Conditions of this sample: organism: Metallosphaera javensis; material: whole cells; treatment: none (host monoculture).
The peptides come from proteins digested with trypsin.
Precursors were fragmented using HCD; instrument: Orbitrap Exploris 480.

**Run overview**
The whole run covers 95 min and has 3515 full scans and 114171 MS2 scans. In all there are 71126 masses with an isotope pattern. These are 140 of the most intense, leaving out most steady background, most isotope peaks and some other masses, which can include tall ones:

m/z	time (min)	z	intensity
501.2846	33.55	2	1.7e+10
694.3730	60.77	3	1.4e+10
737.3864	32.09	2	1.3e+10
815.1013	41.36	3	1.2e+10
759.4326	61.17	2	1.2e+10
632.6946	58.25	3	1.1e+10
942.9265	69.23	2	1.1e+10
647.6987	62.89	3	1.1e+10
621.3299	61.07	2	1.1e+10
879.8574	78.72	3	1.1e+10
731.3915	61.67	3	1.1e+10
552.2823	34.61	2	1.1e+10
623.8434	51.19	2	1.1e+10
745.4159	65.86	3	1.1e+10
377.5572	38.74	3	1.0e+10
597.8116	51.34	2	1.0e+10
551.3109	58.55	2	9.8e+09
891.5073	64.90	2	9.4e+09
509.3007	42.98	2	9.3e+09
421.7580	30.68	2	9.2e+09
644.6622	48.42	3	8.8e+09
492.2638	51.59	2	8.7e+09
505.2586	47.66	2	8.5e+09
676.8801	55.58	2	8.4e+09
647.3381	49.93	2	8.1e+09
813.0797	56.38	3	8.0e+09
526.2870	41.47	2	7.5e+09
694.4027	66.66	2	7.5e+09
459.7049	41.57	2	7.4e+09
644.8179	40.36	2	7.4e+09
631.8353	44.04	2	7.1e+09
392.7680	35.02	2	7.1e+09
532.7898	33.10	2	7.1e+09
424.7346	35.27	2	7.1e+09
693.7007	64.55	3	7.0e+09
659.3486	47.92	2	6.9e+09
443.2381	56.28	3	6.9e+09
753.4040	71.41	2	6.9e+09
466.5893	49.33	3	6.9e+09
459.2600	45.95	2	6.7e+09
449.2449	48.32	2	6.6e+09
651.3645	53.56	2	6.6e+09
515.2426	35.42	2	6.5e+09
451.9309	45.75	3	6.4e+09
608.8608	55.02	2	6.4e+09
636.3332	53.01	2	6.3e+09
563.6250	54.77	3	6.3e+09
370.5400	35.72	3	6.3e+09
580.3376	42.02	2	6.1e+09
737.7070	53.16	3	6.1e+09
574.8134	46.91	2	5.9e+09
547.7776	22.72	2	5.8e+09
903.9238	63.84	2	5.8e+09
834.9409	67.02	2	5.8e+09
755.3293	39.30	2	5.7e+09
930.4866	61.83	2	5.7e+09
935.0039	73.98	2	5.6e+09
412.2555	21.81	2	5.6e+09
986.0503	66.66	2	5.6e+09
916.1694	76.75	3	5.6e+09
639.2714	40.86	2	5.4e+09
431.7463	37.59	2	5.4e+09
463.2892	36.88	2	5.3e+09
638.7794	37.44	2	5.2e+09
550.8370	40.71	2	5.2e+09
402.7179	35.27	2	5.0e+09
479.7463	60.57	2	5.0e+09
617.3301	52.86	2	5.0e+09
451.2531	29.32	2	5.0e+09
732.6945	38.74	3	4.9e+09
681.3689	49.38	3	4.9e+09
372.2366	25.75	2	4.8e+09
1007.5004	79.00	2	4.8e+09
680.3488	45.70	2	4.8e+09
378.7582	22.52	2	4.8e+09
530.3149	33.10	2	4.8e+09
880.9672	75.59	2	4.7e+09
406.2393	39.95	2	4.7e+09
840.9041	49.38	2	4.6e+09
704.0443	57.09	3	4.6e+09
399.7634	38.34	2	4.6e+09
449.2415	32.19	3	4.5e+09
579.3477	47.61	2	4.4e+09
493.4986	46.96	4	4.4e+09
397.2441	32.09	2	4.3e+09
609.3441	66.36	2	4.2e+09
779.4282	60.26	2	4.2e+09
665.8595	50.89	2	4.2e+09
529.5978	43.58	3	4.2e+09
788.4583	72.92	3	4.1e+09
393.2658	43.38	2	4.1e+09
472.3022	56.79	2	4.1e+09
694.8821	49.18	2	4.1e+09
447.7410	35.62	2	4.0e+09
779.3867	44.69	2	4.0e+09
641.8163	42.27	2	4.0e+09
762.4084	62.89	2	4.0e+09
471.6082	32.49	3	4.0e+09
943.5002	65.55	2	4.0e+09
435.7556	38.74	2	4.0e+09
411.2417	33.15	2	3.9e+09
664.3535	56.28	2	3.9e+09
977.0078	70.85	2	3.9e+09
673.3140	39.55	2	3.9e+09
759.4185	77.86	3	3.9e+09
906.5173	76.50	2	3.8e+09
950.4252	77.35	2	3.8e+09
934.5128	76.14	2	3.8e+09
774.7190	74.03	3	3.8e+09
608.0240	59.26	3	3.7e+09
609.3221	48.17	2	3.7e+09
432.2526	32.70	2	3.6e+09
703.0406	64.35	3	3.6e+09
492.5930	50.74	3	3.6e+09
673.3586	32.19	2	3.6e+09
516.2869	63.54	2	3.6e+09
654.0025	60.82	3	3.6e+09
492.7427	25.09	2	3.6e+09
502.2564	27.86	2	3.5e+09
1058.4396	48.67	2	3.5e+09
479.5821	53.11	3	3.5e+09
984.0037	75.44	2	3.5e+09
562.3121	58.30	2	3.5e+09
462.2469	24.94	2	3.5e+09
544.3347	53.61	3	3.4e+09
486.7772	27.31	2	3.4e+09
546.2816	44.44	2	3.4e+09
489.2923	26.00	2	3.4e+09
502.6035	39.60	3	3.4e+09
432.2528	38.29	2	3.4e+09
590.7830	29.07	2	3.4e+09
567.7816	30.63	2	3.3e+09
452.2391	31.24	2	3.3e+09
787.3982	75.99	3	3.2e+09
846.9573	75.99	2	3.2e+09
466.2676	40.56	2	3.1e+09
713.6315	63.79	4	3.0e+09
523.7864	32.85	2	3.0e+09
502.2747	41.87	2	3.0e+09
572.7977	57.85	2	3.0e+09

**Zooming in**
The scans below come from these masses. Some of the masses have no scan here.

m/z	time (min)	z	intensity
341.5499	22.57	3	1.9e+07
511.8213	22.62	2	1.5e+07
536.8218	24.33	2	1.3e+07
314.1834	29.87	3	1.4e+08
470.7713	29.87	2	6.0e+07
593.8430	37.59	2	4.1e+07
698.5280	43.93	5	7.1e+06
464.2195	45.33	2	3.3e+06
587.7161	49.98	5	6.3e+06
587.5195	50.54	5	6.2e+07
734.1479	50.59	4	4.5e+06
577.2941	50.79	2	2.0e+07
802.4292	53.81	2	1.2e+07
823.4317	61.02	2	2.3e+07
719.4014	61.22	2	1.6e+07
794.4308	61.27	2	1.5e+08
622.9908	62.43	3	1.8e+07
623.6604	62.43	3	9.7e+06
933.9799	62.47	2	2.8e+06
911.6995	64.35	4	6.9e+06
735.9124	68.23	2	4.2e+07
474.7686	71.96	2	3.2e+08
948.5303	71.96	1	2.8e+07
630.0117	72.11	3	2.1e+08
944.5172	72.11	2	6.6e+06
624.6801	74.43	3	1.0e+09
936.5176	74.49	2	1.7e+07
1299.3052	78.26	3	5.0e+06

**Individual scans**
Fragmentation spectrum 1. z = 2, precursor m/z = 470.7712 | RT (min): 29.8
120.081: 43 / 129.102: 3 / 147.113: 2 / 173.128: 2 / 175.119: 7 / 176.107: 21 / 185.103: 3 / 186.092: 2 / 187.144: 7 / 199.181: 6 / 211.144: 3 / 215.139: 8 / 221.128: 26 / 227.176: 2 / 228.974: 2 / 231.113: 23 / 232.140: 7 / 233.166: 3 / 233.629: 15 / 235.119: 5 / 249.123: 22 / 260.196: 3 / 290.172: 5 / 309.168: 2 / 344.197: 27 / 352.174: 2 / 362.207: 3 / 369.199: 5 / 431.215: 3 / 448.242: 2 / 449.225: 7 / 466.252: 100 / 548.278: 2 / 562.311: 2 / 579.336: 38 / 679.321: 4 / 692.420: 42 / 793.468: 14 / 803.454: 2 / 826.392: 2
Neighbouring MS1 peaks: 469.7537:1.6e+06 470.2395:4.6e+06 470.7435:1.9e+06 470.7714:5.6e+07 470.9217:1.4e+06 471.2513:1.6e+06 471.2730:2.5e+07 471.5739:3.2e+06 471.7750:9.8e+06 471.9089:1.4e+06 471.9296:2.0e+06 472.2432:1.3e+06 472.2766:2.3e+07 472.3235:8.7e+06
Candidate sequences:
  FTLLPHGR: very strong, 99%
Fragment matches:
- 120.081: Imm-F
- 175.119: y1
- 187.144: int(TL-CO)
- 199.181: int(LL-CO)
- 211.144: int(LP)
- 215.139: int(TL)
- 221.128: a2
- 227.176: int(LL)
- 231.113: b2-H2O
- 232.140: y2
- 233.629: y4 2+
- 235.119: int(PH)
- 249.123: b2
- 290.172: y5 2+
- 344.197: b3-H2O
- 352.174: y3-NH3
- 362.207: b3
- 369.199: y3
- 448.242: y4-H2O
- 449.225: y4-NH3
- 466.252: y4
- 562.311: y5-NH3
- 579.336: y5
- 692.420: y6
- 793.468: y7

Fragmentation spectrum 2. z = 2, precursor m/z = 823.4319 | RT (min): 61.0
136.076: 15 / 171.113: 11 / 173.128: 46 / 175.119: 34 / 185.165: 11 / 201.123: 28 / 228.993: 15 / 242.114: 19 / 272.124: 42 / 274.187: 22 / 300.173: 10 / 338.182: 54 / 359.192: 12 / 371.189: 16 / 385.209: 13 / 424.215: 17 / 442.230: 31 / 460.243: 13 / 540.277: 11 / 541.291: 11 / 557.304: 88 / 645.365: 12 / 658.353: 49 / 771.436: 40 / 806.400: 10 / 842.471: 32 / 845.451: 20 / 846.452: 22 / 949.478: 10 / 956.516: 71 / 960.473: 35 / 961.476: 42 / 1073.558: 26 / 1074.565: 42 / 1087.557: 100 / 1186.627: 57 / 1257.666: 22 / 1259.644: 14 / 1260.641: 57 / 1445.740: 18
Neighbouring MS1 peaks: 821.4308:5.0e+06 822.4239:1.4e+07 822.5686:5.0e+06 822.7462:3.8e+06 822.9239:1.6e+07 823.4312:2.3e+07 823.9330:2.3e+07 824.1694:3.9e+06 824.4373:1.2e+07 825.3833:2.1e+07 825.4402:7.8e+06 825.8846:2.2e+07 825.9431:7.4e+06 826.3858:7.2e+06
Candidate sequences:
  SISTAVMNALSPADLR: very strong, 99%
Fragment matches:
- 171.113: int(AV)
- 173.128: a2
- 175.119: y1
- 201.123: b2
- 359.192: int(STAV)
- 371.189: b4-H2O
- 442.230: b5-H2O
- 460.243: b5
- 658.353: y6
- 771.436: y7
- 842.471: y8
- 956.516: y9
- 1087.557: y10
- 1186.627: y11
- 1257.666: y12
- 1445.740: y14

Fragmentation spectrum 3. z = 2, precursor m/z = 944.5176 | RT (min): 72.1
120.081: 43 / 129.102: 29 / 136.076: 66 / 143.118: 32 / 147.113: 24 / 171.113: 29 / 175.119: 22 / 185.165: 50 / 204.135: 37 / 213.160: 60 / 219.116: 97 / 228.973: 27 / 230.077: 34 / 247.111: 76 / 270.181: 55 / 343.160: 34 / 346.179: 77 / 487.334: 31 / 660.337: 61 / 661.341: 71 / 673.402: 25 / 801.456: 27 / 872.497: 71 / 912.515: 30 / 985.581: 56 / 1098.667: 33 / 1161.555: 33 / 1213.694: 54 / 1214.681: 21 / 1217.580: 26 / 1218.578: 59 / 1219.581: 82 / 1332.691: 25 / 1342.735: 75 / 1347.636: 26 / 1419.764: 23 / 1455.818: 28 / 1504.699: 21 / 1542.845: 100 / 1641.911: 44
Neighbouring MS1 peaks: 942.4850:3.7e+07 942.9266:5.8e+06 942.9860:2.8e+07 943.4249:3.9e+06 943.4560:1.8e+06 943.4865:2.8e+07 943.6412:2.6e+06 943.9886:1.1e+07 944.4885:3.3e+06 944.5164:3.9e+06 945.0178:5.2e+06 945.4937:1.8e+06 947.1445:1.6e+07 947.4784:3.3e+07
Candidate sequences:
  M[+15.9949]VVSLEDLLAQADALRK: very strong, 99%
Fragment matches:
- 129.102: y1-H2O
- 147.113: y1
- 219.116: a2
- 247.111: b2
- 346.179: b3
- 487.334: y4
- 673.402: y6
- 801.456: y7
- 872.497: y8
- 912.515: prec-CH4SO 2+
- 985.581: y9
- 1098.667: y10
- 1213.694: y11
- 1342.735: y12
- 1455.818: y13
- 1542.845: y14
- 1641.911: y15

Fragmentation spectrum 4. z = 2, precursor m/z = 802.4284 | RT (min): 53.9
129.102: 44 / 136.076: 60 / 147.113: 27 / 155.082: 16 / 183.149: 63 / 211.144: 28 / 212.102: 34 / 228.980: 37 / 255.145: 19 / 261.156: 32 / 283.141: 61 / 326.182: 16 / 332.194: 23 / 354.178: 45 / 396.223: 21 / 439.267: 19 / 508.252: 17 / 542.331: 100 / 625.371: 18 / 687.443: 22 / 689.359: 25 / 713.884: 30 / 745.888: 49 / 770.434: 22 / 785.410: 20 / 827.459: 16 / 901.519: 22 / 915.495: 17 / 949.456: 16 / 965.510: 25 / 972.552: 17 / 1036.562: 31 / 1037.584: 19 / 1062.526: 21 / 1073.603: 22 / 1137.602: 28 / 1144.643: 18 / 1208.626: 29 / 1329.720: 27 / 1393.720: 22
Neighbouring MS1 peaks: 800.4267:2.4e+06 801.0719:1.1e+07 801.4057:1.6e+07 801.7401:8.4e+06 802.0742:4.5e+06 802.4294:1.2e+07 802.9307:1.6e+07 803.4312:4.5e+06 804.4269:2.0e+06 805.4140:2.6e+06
Candidate sequences:
  LPGGAATAYLM[+15.9949]PLANK: very strong, 99%
Fragment matches:
- 129.102: y1-H2O
- 136.076: Imm-Y
- 147.113: y1
- 155.082: int(PG)
- 183.149: a2
- 211.144: b2
- 212.102: int(PGG)
- 261.156: y2
- 283.141: int(PGGA)
- 332.194: y3
- 354.178: int(PGGAA)
- 396.223: b5
- 542.331: y5
- 625.371: y6-CH4SO
- 689.359: y6
- 745.888: y15 2+
- 770.434: prec-CH4SO 2+
- 901.519: y8-CH4SO
- 915.495: b10
- 965.510: y8
- 972.552: y9-CH4SO
- 1036.562: y9
- 1062.526: b11
- 1073.603: y10-CH4SO
- 1137.602: y10
- 1144.643: y11-CH4SO
- 1208.626: y11
- 1329.720: y14-CH4SO
- 1393.720: y14

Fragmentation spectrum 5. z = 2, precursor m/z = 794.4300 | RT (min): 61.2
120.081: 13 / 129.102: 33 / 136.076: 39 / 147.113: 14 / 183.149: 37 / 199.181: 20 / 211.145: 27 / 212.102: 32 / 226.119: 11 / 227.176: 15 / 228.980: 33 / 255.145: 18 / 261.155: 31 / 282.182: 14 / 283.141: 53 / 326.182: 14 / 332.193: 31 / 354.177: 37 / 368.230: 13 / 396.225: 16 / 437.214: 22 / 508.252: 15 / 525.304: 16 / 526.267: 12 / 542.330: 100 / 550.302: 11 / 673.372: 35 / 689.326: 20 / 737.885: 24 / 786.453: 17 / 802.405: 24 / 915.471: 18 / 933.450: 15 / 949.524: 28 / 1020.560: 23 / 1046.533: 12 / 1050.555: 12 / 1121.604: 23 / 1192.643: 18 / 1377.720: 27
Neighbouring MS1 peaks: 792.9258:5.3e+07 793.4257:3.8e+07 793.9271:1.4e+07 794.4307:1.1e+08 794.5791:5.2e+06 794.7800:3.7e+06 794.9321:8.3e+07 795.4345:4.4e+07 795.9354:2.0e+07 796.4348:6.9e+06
Against scan 4, this peptide measures about 16.00 Da lighter. Recurring here: that scan's b2, b5, y1, y2, y3 and y5. Moved by the same mass: that scan's b11 to 1046.533, y6 to 673.372, y8 to 949.524, y9 to 1020.560, y10 to 1121.604.
Candidate sequences:
  LPGGAATAYLMPLANK: very strong, 99%
Fragment matches:
- 129.102: y1-H2O
- 136.076: Imm-Y
- 147.113: y1
- 183.149: a2
- 211.145: b2
- 212.102: int(PGG)
- 261.155: y2
- 282.182: int(PLA)
- 283.141: int(PGGA)
- 332.193: y3
- 354.177: int(PGGAA)
- 368.230: a5
- 396.225: b5
- 525.304: y5-NH3
- 542.330: y5
- 550.302: b7-H2O
- 673.372: y6
- 737.885: y15 2+
- 786.453: y7
- 802.405: b9
- 949.524: y8
- 1020.560: y9
- 1046.533: b11
- 1121.604: y10
- 1192.643: y11
- 1377.720: y14

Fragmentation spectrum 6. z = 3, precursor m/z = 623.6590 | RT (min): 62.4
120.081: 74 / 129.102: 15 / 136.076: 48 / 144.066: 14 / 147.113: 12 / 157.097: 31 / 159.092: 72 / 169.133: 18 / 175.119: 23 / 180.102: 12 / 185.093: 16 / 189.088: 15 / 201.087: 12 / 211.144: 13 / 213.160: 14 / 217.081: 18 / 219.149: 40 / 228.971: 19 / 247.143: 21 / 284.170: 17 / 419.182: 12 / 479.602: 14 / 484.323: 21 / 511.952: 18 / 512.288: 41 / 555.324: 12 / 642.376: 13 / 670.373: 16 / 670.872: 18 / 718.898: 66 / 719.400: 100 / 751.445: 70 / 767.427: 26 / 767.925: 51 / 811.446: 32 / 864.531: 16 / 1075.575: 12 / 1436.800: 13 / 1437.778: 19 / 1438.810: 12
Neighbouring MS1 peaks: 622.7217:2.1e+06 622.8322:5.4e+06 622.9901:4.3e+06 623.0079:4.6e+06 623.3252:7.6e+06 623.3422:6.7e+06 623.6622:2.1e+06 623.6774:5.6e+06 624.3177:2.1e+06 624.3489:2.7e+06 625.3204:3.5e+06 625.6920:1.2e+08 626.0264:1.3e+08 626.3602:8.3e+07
Candidate sequences:
  DTWASEAEIIPVSALHK isolated at M+2: strong, 90%
Fragment matches:
- 129.102: y1-H2O
- 147.113: y1
- 159.092: Imm-W
- 189.088: a2
- 217.081: b2
- 284.170: y2
- 555.324: y5
- 751.445: y7
- 864.531: y8

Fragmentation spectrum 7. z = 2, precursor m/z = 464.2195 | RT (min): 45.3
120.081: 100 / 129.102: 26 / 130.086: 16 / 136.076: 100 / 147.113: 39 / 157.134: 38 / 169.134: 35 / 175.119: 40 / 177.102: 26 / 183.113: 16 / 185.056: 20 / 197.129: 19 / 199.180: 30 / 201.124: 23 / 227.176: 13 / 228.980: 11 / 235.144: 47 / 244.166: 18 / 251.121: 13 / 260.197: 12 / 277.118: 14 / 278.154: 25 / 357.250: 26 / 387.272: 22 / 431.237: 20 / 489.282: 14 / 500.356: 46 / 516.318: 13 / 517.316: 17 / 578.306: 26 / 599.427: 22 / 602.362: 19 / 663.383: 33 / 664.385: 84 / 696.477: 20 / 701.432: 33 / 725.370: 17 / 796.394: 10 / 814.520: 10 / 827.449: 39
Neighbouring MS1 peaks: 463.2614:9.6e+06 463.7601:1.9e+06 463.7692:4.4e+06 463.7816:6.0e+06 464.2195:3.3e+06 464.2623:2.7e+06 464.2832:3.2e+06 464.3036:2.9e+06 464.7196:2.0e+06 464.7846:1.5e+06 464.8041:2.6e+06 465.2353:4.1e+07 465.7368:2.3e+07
Candidate sequences:
  MFEEMLK: weak, 55%
  another sequence or form: weak, 45%
Fragment matches:
- 120.081: Imm-F
- 129.102: y1-H2O
- 130.086: y1-NH3
- 147.113: y1
- 251.121: a2
- 260.197: y2
- 796.394: y6

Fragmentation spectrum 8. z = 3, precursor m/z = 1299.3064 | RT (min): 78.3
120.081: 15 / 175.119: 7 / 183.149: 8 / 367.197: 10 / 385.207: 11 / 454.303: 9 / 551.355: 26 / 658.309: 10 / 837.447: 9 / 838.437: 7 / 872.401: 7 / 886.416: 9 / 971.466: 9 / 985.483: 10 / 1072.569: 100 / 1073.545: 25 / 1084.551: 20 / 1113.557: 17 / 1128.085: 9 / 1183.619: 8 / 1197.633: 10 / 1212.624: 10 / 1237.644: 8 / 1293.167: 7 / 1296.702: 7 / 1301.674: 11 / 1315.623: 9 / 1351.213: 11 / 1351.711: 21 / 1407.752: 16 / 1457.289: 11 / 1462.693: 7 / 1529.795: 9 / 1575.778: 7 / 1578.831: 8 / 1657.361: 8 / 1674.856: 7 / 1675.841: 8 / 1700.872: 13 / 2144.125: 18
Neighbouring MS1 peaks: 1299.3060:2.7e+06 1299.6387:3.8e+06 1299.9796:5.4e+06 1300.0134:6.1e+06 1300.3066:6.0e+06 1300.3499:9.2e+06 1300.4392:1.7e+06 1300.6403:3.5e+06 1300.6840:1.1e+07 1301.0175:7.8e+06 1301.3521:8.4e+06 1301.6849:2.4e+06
Candidate sequences:
  K[+14.0157]YLMELASSYDFLVVEDDAYGFLVFEGDNPPPLK: very weak, 20%
  KYLMELASSYD[+14.0157]FLVVEDDAYGFLVFEGDNPPPLK: very weak, 10%
  KYLME[+14.0157]LASSYDFLVVEDDAYGFLVFEGDNPPPLK: very weak, 5%
  another sequence or form: moderate, 65%
Fragment matches (best match):
- 120.081: Imm-F
- 454.303: y4
- 551.355: y5
- 658.309: b11 2+
- 837.447: y8
- 1113.557: y10
- 1212.624: y11
- 1315.623: b11
- 1462.693: b12
- 1529.795: y14
- 1575.778: b13
- 1674.856: b14
- 1675.841: y15-NH3

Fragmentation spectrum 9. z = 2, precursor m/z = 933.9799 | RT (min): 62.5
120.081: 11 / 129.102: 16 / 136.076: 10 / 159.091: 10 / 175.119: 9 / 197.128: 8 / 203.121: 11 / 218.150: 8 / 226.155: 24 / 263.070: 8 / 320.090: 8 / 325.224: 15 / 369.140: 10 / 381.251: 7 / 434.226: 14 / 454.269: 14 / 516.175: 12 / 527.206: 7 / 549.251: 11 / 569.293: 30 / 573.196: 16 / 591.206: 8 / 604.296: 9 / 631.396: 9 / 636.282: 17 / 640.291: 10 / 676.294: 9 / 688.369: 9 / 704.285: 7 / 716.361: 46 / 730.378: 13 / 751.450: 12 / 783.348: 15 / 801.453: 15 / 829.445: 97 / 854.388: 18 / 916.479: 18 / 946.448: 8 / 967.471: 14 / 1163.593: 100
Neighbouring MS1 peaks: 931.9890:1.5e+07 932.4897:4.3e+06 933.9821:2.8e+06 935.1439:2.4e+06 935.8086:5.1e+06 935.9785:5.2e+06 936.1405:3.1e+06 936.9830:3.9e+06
Candidate sequences:
  DTWASEAEIIPVSALHK: weak, 60%
  another sequence or form: weak, 40%
Fragment matches:
- 129.102: y1-H2O
- 159.091: Imm-W
- 688.369: y13-H2O 2+
- 751.450: y7

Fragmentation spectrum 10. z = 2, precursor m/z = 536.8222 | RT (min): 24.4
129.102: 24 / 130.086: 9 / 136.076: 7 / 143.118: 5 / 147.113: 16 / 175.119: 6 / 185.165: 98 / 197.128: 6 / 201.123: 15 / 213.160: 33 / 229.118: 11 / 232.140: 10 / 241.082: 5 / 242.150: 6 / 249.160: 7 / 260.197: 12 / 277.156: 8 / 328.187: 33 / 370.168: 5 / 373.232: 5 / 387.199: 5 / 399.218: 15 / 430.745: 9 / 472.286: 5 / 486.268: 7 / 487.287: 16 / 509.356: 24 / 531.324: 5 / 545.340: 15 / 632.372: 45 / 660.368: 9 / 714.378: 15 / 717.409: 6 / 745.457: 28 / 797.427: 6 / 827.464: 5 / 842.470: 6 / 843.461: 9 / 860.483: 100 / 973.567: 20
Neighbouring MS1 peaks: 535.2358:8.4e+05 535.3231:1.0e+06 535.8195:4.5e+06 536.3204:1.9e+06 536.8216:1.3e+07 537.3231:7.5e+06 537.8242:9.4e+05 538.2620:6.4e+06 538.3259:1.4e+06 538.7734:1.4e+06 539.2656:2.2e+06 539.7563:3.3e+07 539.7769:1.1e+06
Candidate sequences:
  VLDLSGNKVK: very strong, 99%
Fragment matches:
- 129.102: y1-H2O
- 130.086: y1-NH3
- 147.113: y1
- 185.165: a2
- 201.123: int(LS)
- 213.160: b2
- 229.118: int(LD)
- 328.187: b3
- 373.232: y7 2+
- 387.199: int(SGNK)
- 430.745: y8 2+
- 487.287: y9 2+
- 545.340: y5
- 632.372: y6
- 745.457: y7
- 827.464: b8
- 842.470: y8-H2O
- 843.461: y8-NH3
- 860.483: y8
- 973.567: y9

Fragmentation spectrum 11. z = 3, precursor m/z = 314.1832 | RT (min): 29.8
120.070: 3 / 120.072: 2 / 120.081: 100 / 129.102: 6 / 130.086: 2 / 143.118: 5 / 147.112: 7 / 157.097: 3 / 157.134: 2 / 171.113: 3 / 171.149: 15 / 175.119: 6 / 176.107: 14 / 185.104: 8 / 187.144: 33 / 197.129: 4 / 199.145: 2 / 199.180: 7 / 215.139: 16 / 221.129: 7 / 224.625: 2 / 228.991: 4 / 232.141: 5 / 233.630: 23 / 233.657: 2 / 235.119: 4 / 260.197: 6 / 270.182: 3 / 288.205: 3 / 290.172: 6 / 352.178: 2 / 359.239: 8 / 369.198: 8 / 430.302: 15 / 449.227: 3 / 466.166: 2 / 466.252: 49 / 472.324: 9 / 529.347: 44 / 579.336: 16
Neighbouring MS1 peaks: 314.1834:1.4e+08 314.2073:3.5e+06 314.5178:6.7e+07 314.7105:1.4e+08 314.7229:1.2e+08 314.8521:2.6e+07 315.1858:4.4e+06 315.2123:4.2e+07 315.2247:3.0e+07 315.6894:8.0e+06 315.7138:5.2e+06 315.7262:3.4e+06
Same neutral mass as scan 1, at another charge and at about the same time. Recurring here: that scan's y1, y2, y3, y4, y4 2+, y5 and y5 2+.
Candidate sequences:
  FTLLPHGR: very strong, 99%
Fragment matches:
- 120.081: Imm-F
- 175.119: y1
- 185.104: y3 2+
- 187.144: int(TL-CO)
- 197.129: int(TL-H2O)
- 215.139: int(TL)
- 221.129: a2
- 232.141: y2
- 233.630: y4 2+
- 235.119: int(PH)
- 290.172: y5 2+
- 369.198: y3
- 449.227: y4-NH3
- 466.252: y4
- 579.336: y5

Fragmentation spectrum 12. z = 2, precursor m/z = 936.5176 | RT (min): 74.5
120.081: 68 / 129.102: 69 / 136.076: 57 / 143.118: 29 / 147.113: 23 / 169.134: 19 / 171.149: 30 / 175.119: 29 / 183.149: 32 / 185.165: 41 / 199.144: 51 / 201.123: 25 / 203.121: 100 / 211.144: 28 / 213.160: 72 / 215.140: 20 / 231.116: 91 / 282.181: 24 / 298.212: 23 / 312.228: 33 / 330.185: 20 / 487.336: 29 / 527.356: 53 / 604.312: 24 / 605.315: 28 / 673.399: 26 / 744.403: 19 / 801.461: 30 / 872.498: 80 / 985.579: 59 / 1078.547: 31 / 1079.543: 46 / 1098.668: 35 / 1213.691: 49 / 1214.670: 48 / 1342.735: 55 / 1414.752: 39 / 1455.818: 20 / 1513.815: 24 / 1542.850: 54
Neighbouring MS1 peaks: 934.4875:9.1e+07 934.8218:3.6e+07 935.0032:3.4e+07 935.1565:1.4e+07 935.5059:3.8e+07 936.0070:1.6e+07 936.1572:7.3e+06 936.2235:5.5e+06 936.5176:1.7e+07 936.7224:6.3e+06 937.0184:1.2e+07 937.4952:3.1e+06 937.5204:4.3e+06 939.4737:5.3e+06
Compared with scan 3, the neutral mass is about 16.00 Da lighter. The peaks in common include scan 3's y7, y8, y9, y10, y11, y12, y13 and y14. Moved by the same mass: scan 3's b2 to 231.116, b3 to 330.185.
Candidate sequences:
  MVVSLEDLLAQADALRK: very strong, 99%
Fragment matches:
- 129.102: y1-H2O
- 147.113: y1
- 171.149: int(VV-CO)
- 199.144: int(VV)
- 201.123: int(SL)
- 203.121: a2
- 231.116: b2
- 298.212: int(LLA)
- 330.185: b3
- 487.336: y4
- 673.399: y6
- 801.461: y7
- 872.498: y8
- 985.579: y9
- 1098.668: y10
- 1213.691: y11
- 1342.735: y12
- 1455.818: y13
- 1542.850: y14

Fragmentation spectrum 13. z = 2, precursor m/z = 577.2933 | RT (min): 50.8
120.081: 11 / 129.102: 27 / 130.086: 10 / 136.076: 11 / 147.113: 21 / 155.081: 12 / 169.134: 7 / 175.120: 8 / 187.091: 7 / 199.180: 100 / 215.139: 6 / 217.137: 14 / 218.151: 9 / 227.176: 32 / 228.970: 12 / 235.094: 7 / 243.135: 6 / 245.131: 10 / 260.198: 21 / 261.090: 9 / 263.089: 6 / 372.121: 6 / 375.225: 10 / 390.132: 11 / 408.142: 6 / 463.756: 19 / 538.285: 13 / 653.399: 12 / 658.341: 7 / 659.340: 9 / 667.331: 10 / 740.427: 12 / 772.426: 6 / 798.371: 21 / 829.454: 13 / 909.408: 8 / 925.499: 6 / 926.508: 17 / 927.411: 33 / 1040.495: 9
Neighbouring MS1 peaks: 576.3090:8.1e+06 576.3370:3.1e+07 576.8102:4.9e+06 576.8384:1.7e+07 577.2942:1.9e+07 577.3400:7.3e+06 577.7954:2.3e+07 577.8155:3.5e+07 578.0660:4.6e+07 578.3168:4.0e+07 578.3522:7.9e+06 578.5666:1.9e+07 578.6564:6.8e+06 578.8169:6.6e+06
Candidate sequences:
  LLEMEYDLK: very strong, 99%
Fragment matches:
- 129.102: y1-H2O
- 130.086: y1-NH3
- 136.076: Imm-Y
- 147.113: y1
- 199.180: a2
- 215.139: int(LE-CO)
- 227.176: b2
- 243.135: int(LE)
- 260.198: y2
- 261.090: int(EM)
- 372.121: int(EME-H2O)
- 375.225: y3
- 390.132: int(EME)
- 408.142: int(EYD)
- 538.285: y4
- 667.331: y5
- 798.371: y6
- 909.408: y7-H2O
- 927.411: y7
- 1040.495: y8

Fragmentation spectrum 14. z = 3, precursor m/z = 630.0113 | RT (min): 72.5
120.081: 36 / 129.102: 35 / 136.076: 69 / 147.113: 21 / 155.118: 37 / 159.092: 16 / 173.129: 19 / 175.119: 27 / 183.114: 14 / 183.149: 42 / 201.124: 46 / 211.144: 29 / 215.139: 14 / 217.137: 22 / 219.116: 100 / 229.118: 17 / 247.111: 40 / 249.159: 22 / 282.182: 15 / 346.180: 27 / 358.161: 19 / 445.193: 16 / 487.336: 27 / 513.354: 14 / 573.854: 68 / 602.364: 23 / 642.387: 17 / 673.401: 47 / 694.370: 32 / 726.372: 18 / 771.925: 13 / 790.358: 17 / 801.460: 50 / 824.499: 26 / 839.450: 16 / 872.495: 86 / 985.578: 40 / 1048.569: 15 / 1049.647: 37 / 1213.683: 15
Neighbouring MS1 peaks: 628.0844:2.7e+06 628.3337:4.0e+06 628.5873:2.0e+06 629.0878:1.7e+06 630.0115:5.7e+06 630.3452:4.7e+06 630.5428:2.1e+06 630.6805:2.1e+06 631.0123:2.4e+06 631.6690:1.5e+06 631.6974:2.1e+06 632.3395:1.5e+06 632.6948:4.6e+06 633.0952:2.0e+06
Same neutral mass as scan 3, at another charge and at about the same time. Recurring here: that scan's b3, y1, y4, y6, y7, y8, y9 and y11.
Candidate sequences:
  M[+15.9949]VVSLEDLLAQADALRK: very strong, 99%
Fragment matches:
- 129.102: y1-H2O
- 147.113: y1
- 173.129: int(SL-CO)
- 183.114: b2-CH4SO
- 201.124: int(SL)
- 219.116: a2
- 229.118: int(DL)
- 247.111: b2
- 282.182: b3-CH4SO
- 346.180: b3
- 358.161: int(LED)
- 445.193: int(SLED)
- 487.336: y4
- 602.364: y5
- 673.401: y6
- 726.372: b7-CH4SO
- 771.925: y14 2+
- 801.460: y7
- 839.450: b8-CH4SO
- 872.495: y8
- 985.578: y9
- 1213.683: y11

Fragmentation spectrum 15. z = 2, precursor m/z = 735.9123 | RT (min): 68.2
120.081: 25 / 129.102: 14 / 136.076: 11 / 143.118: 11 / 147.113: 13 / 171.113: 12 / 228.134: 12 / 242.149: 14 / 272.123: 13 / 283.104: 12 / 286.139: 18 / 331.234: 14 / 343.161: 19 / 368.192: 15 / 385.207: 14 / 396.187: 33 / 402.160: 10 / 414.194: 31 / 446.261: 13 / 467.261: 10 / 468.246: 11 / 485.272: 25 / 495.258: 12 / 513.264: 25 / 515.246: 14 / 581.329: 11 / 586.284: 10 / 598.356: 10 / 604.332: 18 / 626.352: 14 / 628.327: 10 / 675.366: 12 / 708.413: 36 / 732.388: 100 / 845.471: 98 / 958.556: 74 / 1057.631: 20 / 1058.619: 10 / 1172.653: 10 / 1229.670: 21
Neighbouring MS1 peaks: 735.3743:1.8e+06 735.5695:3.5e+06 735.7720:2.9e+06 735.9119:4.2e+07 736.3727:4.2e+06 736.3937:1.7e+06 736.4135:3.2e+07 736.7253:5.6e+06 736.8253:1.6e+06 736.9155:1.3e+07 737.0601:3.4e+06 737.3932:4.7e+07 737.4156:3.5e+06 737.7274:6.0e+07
Candidate sequences:
  AGLGDVIIGASADLAK: very strong, 99%
Fragment matches:
- 129.102: y1-H2O
- 143.118: int(GL-CO)
- 147.113: y1
- 171.113: int(GL)
- 228.134: int(GLG)
- 242.149: b3
- 272.123: int(GDV)
- 286.139: int(LGD)
- 331.234: y3
- 343.161: int(GLGD)
- 385.207: int(LGDV)
- 396.187: b5-H2O
- 414.194: b5
- 446.261: y4
- 485.272: a6
- 495.258: b6-H2O
- 513.264: b6
- 598.356: a7
- 604.332: y6
- 626.352: b7
- 675.366: y7
- 732.388: y8
- 845.471: y9
- 958.556: y10
- 1057.631: y11
- 1172.653: y12
- 1229.670: y13

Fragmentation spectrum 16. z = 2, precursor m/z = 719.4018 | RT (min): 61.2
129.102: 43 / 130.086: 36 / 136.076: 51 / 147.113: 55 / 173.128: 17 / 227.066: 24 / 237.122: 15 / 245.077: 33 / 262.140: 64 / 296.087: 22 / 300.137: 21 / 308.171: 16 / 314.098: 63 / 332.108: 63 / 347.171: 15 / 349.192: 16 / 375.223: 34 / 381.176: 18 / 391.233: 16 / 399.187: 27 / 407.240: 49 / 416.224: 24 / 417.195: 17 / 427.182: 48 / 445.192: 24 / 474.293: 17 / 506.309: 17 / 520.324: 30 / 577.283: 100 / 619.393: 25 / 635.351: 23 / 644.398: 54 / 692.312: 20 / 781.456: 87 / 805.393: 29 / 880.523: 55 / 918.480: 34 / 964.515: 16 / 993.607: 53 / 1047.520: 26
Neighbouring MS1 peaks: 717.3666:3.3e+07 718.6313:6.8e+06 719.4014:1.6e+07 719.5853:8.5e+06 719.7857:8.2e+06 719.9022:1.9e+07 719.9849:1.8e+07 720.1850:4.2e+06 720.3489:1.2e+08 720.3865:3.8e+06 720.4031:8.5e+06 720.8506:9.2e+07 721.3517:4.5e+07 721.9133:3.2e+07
Candidate sequences:
  EDSILVHGLVLDK: very strong, 99%
Fragment matches:
- 129.102: y1-H2O
- 130.086: y1-NH3
- 147.113: y1
- 227.066: b2-H2O
- 245.077: b2
- 262.140: y2
- 308.171: int(HGL)
- 314.098: b3-H2O
- 332.108: b3
- 375.223: y3
- 391.233: y7 2+
- 407.240: int(LVHG)
- 417.195: a4
- 427.182: b4-H2O
- 445.192: b4
- 474.293: y4
- 644.398: y6
- 781.456: y7
- 880.523: y8
- 964.515: b9
- 993.607: y9

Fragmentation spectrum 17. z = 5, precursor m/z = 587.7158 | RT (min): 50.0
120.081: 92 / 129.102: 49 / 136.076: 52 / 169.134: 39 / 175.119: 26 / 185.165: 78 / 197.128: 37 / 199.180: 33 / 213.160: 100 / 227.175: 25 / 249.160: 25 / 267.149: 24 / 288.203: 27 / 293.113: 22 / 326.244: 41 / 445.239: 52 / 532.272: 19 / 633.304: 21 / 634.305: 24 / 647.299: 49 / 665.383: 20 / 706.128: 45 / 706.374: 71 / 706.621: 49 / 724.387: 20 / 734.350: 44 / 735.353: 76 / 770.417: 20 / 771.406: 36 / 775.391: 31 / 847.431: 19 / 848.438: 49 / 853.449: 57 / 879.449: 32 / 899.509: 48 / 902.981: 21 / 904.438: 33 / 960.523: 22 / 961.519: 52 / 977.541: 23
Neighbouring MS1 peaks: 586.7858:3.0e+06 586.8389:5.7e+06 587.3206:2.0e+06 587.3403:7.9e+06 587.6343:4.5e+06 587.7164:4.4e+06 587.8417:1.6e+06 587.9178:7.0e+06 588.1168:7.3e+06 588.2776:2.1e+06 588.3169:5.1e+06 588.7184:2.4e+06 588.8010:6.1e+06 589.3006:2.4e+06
Candidate sequences:
  LGNRPLLSEEREPLVDVIEKN[+0.9840]DEIR: strong, 90%
Fragment matches:
- 175.119: y1
- 288.203: y2
- 532.272: y4
- 647.299: y5
- 775.391: y6
- 904.438: y7

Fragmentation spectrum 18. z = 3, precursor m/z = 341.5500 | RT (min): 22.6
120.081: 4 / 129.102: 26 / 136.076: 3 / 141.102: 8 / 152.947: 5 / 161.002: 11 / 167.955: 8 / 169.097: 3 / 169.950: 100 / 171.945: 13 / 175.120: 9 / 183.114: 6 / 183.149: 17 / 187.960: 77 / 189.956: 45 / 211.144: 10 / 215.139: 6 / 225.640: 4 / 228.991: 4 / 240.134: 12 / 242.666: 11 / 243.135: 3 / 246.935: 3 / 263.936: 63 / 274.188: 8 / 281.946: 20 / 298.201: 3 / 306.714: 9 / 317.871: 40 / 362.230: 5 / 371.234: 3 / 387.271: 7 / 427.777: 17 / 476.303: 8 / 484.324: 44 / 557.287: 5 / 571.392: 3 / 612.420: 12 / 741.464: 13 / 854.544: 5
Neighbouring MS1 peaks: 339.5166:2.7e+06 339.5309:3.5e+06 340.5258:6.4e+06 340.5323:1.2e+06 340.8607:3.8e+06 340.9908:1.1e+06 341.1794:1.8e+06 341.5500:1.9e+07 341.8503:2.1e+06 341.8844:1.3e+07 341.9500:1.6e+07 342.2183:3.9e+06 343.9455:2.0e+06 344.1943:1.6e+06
Candidate sequences:
  APLEKPIVR: very strong, 99%
Fragment matches:
- 141.102: a2
- 169.097: b2
- 175.120: y1
- 242.666: y4 2+
- 274.188: y2
- 298.201: y5-NH3 2+
- 306.714: y5 2+
- 317.871: y8 3+
- 362.230: y6-H2O 2+
- 371.234: y6 2+
- 387.271: y3
- 427.777: y7 2+
- 476.303: y8 2+
- 484.324: y4
- 612.420: y5
- 741.464: y6
- 854.544: y7

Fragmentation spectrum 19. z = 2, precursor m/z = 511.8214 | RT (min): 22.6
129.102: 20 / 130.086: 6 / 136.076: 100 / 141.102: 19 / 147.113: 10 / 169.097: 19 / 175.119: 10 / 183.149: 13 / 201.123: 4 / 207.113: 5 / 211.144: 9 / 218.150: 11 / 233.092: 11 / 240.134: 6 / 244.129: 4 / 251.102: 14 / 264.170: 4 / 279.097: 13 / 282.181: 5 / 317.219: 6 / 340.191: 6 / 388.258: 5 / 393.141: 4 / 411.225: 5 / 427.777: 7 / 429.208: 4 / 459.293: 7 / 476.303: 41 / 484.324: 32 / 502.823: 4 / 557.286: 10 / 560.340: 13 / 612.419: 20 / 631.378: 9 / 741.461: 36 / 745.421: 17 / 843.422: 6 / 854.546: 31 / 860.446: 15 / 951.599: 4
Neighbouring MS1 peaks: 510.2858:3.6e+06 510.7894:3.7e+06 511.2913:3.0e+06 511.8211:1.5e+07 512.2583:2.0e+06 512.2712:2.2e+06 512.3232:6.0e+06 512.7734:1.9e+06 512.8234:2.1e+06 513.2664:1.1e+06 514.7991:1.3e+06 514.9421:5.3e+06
The same neutral mass as scan 18, in a different charge state and at about the same time. Shared peaks include scan 18's b2, y1, y4, y5, y6, y7, y7 2+ and y8 2+.
Candidate sequences:
  APLEKPIVR: very strong, 99%
Fragment matches:
- 141.102: a2
- 169.097: b2
- 175.119: y1
- 183.149: int(PL-CO)
- 211.144: int(PL)
- 264.170: b3-H2O
- 282.181: b3
- 411.225: b4
- 427.777: y7 2+
- 476.303: y8 2+
- 484.324: y4
- 612.419: y5
- 741.461: y6
- 854.546: y7
- 951.599: y8

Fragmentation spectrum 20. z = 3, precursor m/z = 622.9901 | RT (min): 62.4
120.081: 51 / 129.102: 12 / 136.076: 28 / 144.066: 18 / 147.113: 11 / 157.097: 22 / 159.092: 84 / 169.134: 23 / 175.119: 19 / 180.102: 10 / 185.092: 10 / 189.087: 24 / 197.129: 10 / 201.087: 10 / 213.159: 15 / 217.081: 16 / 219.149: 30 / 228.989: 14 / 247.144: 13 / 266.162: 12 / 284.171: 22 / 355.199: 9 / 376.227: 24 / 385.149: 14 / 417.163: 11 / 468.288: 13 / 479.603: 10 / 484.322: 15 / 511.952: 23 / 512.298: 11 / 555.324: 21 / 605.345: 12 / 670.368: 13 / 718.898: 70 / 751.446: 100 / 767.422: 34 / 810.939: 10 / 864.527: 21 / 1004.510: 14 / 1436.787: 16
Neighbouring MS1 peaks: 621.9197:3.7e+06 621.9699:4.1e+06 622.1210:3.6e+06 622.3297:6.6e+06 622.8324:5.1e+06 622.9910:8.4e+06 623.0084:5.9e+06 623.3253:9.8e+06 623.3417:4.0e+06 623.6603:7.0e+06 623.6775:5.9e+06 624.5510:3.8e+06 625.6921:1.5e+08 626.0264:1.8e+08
Candidate sequences:
  DTWASEAEIIPVSALHK: strong, 90%
Fragment matches:
- 129.102: y1-H2O
- 147.113: y1
- 159.092: Imm-W
- 189.087: a2
- 217.081: b2
- 266.162: y2-H2O
- 284.171: y2
- 355.199: int(PVSA)
- 376.227: y7 2+
- 385.149: b3-H2O
- 417.163: int(SEAE)
- 468.288: y4
- 555.324: y5
- 751.446: y7
- 864.527: y8

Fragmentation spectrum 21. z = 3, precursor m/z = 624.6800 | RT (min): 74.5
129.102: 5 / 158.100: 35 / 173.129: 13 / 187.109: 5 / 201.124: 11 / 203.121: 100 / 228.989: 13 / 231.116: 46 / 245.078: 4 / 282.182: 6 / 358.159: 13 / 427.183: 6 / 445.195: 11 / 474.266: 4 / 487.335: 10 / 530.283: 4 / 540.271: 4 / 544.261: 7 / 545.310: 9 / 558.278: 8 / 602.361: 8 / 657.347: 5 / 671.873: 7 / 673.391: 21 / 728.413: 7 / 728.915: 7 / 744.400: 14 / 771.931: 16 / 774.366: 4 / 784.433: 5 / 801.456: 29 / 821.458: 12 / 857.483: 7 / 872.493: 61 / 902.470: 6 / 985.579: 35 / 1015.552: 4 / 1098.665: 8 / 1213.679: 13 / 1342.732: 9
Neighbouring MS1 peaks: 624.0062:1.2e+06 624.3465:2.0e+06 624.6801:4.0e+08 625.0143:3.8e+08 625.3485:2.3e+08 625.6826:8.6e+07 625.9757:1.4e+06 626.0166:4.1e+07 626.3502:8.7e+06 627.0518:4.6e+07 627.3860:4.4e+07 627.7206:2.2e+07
Same neutral mass as scan 12, in a different charge state and at about the same time. The peaks in common include that scan's y4, y6, y7, y8, y9, y10, y11 and y12.
Candidate sequences:
  MVVSLEDLLAQADALRK: very strong, 99%
Fragment matches:
- 129.102: y1-H2O
- 173.129: int(SL-CO)
- 187.109: int(VS)
- 201.124: int(SL)
- 203.121: a2
- 231.116: b2
- 245.078: int(ED)
- 358.159: int(LED)
- 445.195: int(SLED)
- 487.335: y4
- 602.361: y5
- 671.873: y12 2+
- 673.391: y6
- 728.413: y13 2+
- 728.915: y13 2+ isotope
- 771.931: y14 2+
- 774.366: b7
- 784.433: y7-NH3
- 801.456: y7
- 821.458: y15 2+
- 872.493: y8
- 985.579: y9
- 1098.665: y10
- 1213.679: y11
- 1342.732: y12

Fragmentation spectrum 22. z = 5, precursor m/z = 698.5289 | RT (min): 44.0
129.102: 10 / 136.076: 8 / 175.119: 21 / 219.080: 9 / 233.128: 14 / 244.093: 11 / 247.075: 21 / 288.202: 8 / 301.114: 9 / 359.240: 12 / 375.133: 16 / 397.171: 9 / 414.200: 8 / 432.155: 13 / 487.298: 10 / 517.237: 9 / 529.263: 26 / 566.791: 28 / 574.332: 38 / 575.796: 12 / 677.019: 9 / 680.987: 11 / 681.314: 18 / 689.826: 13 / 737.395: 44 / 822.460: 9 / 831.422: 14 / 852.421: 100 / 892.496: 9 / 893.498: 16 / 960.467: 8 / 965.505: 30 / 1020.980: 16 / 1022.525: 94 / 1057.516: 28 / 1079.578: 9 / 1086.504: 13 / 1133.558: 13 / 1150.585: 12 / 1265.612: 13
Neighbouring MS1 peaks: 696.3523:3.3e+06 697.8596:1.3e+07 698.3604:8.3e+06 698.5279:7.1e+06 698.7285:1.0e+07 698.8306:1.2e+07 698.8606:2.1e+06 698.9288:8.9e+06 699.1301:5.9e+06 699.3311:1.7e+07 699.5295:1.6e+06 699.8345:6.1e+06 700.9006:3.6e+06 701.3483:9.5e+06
Candidate sequences:
  IGDKPC[+57.0215]GDAVSKEHFDNLGMPYPEGEQLEQK: weak, 60%
  another sequence or form: weak, 40%
Fragment matches:
- 129.102: y1-H2O
- 136.076: Imm-Y
- 529.263: y9 2+
- 680.987: b19 3+
- 831.422: y7
- 960.467: y8
- 1020.980: b19 2+
- 1057.516: y9
- 1086.504: b20 2+

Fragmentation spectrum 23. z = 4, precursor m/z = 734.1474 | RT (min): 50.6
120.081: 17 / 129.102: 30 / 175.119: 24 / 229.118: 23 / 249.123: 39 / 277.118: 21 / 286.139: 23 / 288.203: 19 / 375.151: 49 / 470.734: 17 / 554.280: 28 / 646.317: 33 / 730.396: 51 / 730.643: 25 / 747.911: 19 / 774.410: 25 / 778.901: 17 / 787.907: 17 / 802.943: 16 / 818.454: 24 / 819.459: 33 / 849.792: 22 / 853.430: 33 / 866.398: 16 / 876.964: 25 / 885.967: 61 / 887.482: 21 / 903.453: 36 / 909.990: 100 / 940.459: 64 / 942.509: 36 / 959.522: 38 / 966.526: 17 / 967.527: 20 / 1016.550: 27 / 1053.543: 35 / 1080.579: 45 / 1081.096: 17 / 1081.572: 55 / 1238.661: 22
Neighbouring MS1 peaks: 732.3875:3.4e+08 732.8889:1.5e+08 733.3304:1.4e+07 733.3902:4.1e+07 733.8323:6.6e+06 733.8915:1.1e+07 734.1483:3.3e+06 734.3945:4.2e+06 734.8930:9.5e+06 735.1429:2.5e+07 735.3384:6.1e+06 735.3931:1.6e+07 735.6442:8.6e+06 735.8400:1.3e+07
Relative to scan 17, this peptide measures about 0.98 Da lighter. Recurring here: scan 17's y1 and y2. Moved by the same mass: scan 17's y5 to 646.317, y6 to 774.410, y7 to 903.453.
Candidate sequences:
  LGNRPLLSEEREPLVDVIEKNDEIR: strong, 90%
Fragment matches:
- 175.119: y1
- 288.203: y2
- 646.317: y5
- 774.410: y6
- 802.943: b14 2+
- 903.453: y7
- 909.990: b16 2+
- 959.522: b17 2+
- 1080.579: b19 2+
- 1238.661: y21-NH3 2+

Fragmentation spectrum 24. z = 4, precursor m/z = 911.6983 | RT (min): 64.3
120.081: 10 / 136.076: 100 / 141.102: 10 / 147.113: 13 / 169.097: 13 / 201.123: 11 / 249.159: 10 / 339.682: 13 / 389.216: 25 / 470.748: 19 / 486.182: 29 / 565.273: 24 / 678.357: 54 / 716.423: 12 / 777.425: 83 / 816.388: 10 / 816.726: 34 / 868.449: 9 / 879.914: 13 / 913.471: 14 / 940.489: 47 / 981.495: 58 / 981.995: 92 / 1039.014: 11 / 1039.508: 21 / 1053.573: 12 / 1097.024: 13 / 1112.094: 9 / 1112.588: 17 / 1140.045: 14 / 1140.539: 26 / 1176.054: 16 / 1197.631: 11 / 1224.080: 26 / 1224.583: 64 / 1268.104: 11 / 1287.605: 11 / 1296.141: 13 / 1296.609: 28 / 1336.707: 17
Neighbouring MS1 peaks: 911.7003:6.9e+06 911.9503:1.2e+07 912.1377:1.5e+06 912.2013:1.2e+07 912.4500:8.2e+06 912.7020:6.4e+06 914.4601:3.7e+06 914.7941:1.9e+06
Candidate sequences:
  HIDAQLVYLGSPASDDPEGDQVYQETVK[+14.0157]AAEGVK: very weak, 25%
  HIDAQLVYLGSPASDDPEGDQVYQETVKAAE[+14.0157]GVK: very weak, 10%
  another sequence or form: moderate, 65%
Fragment matches (best match):
- 136.076: Imm-Y
- 141.102: int(PA-CO)
- 147.113: y1
- 169.097: int(PA)
- 201.123: int(TV)
- 339.682: b6 2+
- 389.216: b7 2+
- 470.748: b8 2+
- 486.182: int(PASDD)
- 565.273: b5
- 678.357: b6
- 716.423: y7
- 777.425: b7
- 816.388: y23 3+
- 868.449: y16 2+
- 940.489: b8
- 981.495: y18 2+
- 981.995: y18 2+ isotope
- 1039.014: y19 2+
- 1039.508: y19 2+ isotope
- 1053.573: b9
- 1140.045: y21 2+
- 1140.539: y21 2+ isotope
- 1197.631: b11
- 1224.080: y23 2+
- 1224.583: y23 2+ isotope
- 1287.605: y25-NH3 2+
- 1336.707: y12

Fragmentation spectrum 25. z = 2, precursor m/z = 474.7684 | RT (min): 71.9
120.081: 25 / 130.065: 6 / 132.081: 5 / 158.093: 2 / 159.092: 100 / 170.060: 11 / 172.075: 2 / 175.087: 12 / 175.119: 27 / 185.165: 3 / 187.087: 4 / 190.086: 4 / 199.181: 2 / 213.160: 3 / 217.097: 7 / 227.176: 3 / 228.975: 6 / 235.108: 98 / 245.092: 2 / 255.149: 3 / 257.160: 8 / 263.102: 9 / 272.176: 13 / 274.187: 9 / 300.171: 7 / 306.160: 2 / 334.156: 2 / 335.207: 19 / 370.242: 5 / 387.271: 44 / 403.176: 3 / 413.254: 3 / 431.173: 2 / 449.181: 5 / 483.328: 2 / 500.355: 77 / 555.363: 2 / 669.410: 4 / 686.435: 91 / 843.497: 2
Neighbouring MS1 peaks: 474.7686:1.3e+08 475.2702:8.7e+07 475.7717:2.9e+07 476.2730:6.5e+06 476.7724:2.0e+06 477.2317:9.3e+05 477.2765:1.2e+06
Candidate sequences:
  DFWILVR: very strong, 98%
Fragment matches:
- 120.081: Imm-F
- 158.093: y1-NH3
- 159.092: Imm-W
- 175.119: y1
- 185.165: int(LV-CO)
- 199.181: int(IL-CO)
- 213.160: int(LV)
- 227.176: int(IL)
- 235.108: a2
- 245.092: b2-H2O
- 257.160: y2-NH3
- 263.102: b2
- 272.176: int(WI-CO)
- 274.187: y2
- 300.171: int(WI)
- 306.160: int(FW-CO)
- 334.156: int(FW)
- 335.207: y5-NH3 2+
- 370.242: y3-NH3
- 387.271: y3
- 413.254: int(WIL)
- 431.173: b3-H2O
- 449.181: b3
- 483.328: y4-NH3
- 500.355: y4
- 669.410: y5-NH3
- 686.435: y5

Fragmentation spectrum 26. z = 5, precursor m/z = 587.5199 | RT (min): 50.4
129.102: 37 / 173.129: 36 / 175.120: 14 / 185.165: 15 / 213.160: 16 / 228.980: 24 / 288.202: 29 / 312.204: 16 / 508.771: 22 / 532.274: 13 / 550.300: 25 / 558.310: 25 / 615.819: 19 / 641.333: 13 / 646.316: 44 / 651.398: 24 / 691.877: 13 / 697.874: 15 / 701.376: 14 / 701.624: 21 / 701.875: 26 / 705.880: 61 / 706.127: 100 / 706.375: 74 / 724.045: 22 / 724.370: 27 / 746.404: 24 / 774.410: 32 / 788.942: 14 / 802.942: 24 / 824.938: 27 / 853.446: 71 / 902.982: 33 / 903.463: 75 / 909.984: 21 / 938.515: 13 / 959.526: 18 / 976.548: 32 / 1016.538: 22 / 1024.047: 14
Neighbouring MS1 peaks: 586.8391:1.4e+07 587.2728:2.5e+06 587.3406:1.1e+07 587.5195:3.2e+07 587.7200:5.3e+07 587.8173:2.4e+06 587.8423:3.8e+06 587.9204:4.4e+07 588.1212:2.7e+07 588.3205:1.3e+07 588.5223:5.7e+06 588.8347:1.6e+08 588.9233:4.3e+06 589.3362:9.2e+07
The same neutral mass as scan 23, in a different charge state and at about the same time. Recurring here: that scan's b14 2+, b16 2+, b17 2+, y1, y2, y5, y6 and y7.
Candidate sequences:
  LGNRPLLSEEREPLVDVIEKNDEIR: very strong, 99%
Fragment matches:
- 175.120: y1
- 288.202: y2
- 508.771: y8 2+
- 532.274: y4
- 558.310: y9 2+
- 615.819: y10 2+
- 646.316: y5
- 651.398: b6
- 697.874: b12 2+
- 724.045: y18 3+
- 746.404: b13 2+
- 774.410: y6
- 802.942: b14 2+
- 903.463: y7
- 909.984: b16 2+
- 959.526: b17 2+
- 1016.538: y8

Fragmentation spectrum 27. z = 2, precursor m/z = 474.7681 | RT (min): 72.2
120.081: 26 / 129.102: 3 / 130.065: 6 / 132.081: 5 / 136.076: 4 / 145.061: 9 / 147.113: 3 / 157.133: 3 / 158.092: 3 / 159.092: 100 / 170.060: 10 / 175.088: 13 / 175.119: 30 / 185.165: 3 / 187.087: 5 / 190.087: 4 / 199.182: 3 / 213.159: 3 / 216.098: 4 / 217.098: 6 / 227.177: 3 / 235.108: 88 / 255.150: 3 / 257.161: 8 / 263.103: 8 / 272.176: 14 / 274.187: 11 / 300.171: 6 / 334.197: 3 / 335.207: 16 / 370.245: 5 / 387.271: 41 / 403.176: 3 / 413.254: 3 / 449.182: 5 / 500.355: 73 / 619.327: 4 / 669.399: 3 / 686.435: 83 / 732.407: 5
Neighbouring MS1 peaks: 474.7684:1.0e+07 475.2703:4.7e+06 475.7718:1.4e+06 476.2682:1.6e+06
Same precursor as scan 25 and at about the same time. Shared peaks include scan 25's b2, b3, y1, y2, y3, y4 and y5.
Candidate sequences:
  DFWILVR: very strong, 98%
Fragment matches:
- 120.081: Imm-F
- 158.092: y1-NH3
- 159.092: Imm-W
- 175.119: y1
- 185.165: int(LV-CO)
- 199.182: int(IL-CO)
- 213.159: int(LV)
- 227.177: int(IL)
- 235.108: a2
- 257.161: y2-NH3
- 263.103: b2
- 272.176: int(WI-CO)
- 274.187: y2
- 300.171: int(WI)
- 335.207: y5-NH3 2+
- 370.245: y3-NH3
- 387.271: y3
- 413.254: int(WIL)
- 449.182: b3
- 500.355: y4
- 686.435: y5

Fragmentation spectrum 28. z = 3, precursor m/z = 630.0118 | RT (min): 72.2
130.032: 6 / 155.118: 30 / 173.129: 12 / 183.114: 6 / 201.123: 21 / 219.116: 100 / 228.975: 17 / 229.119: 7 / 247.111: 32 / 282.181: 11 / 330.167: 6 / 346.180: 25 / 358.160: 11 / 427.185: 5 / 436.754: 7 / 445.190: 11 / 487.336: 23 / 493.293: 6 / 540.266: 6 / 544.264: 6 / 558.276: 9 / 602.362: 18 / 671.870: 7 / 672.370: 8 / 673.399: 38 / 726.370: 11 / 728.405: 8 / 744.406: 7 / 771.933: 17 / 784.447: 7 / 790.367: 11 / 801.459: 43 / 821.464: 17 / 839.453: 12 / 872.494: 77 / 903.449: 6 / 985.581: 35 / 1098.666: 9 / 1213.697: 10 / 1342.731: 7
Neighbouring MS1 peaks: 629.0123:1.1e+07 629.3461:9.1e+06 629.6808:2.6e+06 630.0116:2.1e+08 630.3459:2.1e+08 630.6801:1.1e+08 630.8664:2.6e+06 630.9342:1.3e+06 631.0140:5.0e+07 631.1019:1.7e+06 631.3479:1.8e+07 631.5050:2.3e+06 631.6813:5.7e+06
The same precursor as scan 14 and at about the same time. Shared peaks include that scan's y4, y5, y6, y7, y8, y9, y11 and y14 2+.
Candidate sequences:
  M[+15.9949]VVSLEDLLAQADALRK: very strong, 99%
Fragment matches:
- 173.129: int(SL-CO)
- 183.114: b2-CH4SO
- 201.123: int(SL)
- 219.116: a2
- 229.119: int(DL)
- 247.111: b2
- 282.181: b3-CH4SO
- 330.167: int(SLE)
- 346.180: b3
- 358.160: int(LED)
- 436.754: y8 2+
- 445.190: int(SLED)
- 487.336: y4
- 493.293: y9 2+
- 602.362: y5
- 671.870: y12 2+
- 672.370: y12 2+ isotope
- 673.399: y6
- 726.370: b7-CH4SO
- 728.405: y13 2+
- 771.933: y14 2+
- 790.367: b7
- 801.459: y7
- 821.464: y15 2+
- 839.453: b8-CH4SO
- 872.494: y8
- 903.449: b8
- 985.581: y9
- 1098.666: y10
- 1213.697: y11
- 1342.731: y12

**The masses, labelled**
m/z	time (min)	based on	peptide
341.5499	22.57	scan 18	APLEKPIVR
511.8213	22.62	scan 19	APLEKPIVR
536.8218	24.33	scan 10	VLDLSGNKVK
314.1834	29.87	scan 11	FTLLPHGR
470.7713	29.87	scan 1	FTLLPHGR
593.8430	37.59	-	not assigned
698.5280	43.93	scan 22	IGDKPC[+57.0215]GDAVSKEHFDNLGMPYPEGEQLEQK (uncertain)
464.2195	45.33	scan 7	MFEEMLK (uncertain)
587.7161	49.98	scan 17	LGNRPLLSEEREPLVDVIEKN[+0.9840]DEIR
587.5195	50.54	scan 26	LGNRPLLSEEREPLVDVIEKNDEIR
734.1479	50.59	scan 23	LGNRPLLSEEREPLVDVIEKNDEIR
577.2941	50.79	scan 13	LLEMEYDLK
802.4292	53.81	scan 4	LPGGAATAYLM[+15.9949]PLANK
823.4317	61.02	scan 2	SISTAVMNALSPADLR
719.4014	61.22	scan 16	EDSILVHGLVLDK
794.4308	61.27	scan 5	LPGGAATAYLMPLANK
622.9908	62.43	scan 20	DTWASEAEIIPVSALHK
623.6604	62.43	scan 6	DTWASEAEIIPVSALHK isolated at M+2
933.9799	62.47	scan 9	DTWASEAEIIPVSALHK (uncertain)
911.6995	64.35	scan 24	HIDAQLVYLGSPASDDPEGDQVYQETVK[+14.0157]AAEGVK (only a guess)
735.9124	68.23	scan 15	AGLGDVIIGASADLAK
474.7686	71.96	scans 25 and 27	DFWILVR
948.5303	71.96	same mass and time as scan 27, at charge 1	DFWILVR
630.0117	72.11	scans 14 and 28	M[+15.9949]VVSLEDLLAQADALRK
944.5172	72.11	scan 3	M[+15.9949]VVSLEDLLAQADALRK
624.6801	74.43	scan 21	MVVSLEDLLAQADALRK
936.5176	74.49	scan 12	MVVSLEDLLAQADALRK
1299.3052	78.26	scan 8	K[+14.0157]YLMELASSYDFLVVEDDAYGFLVFEGDNPPPLK (only a guess)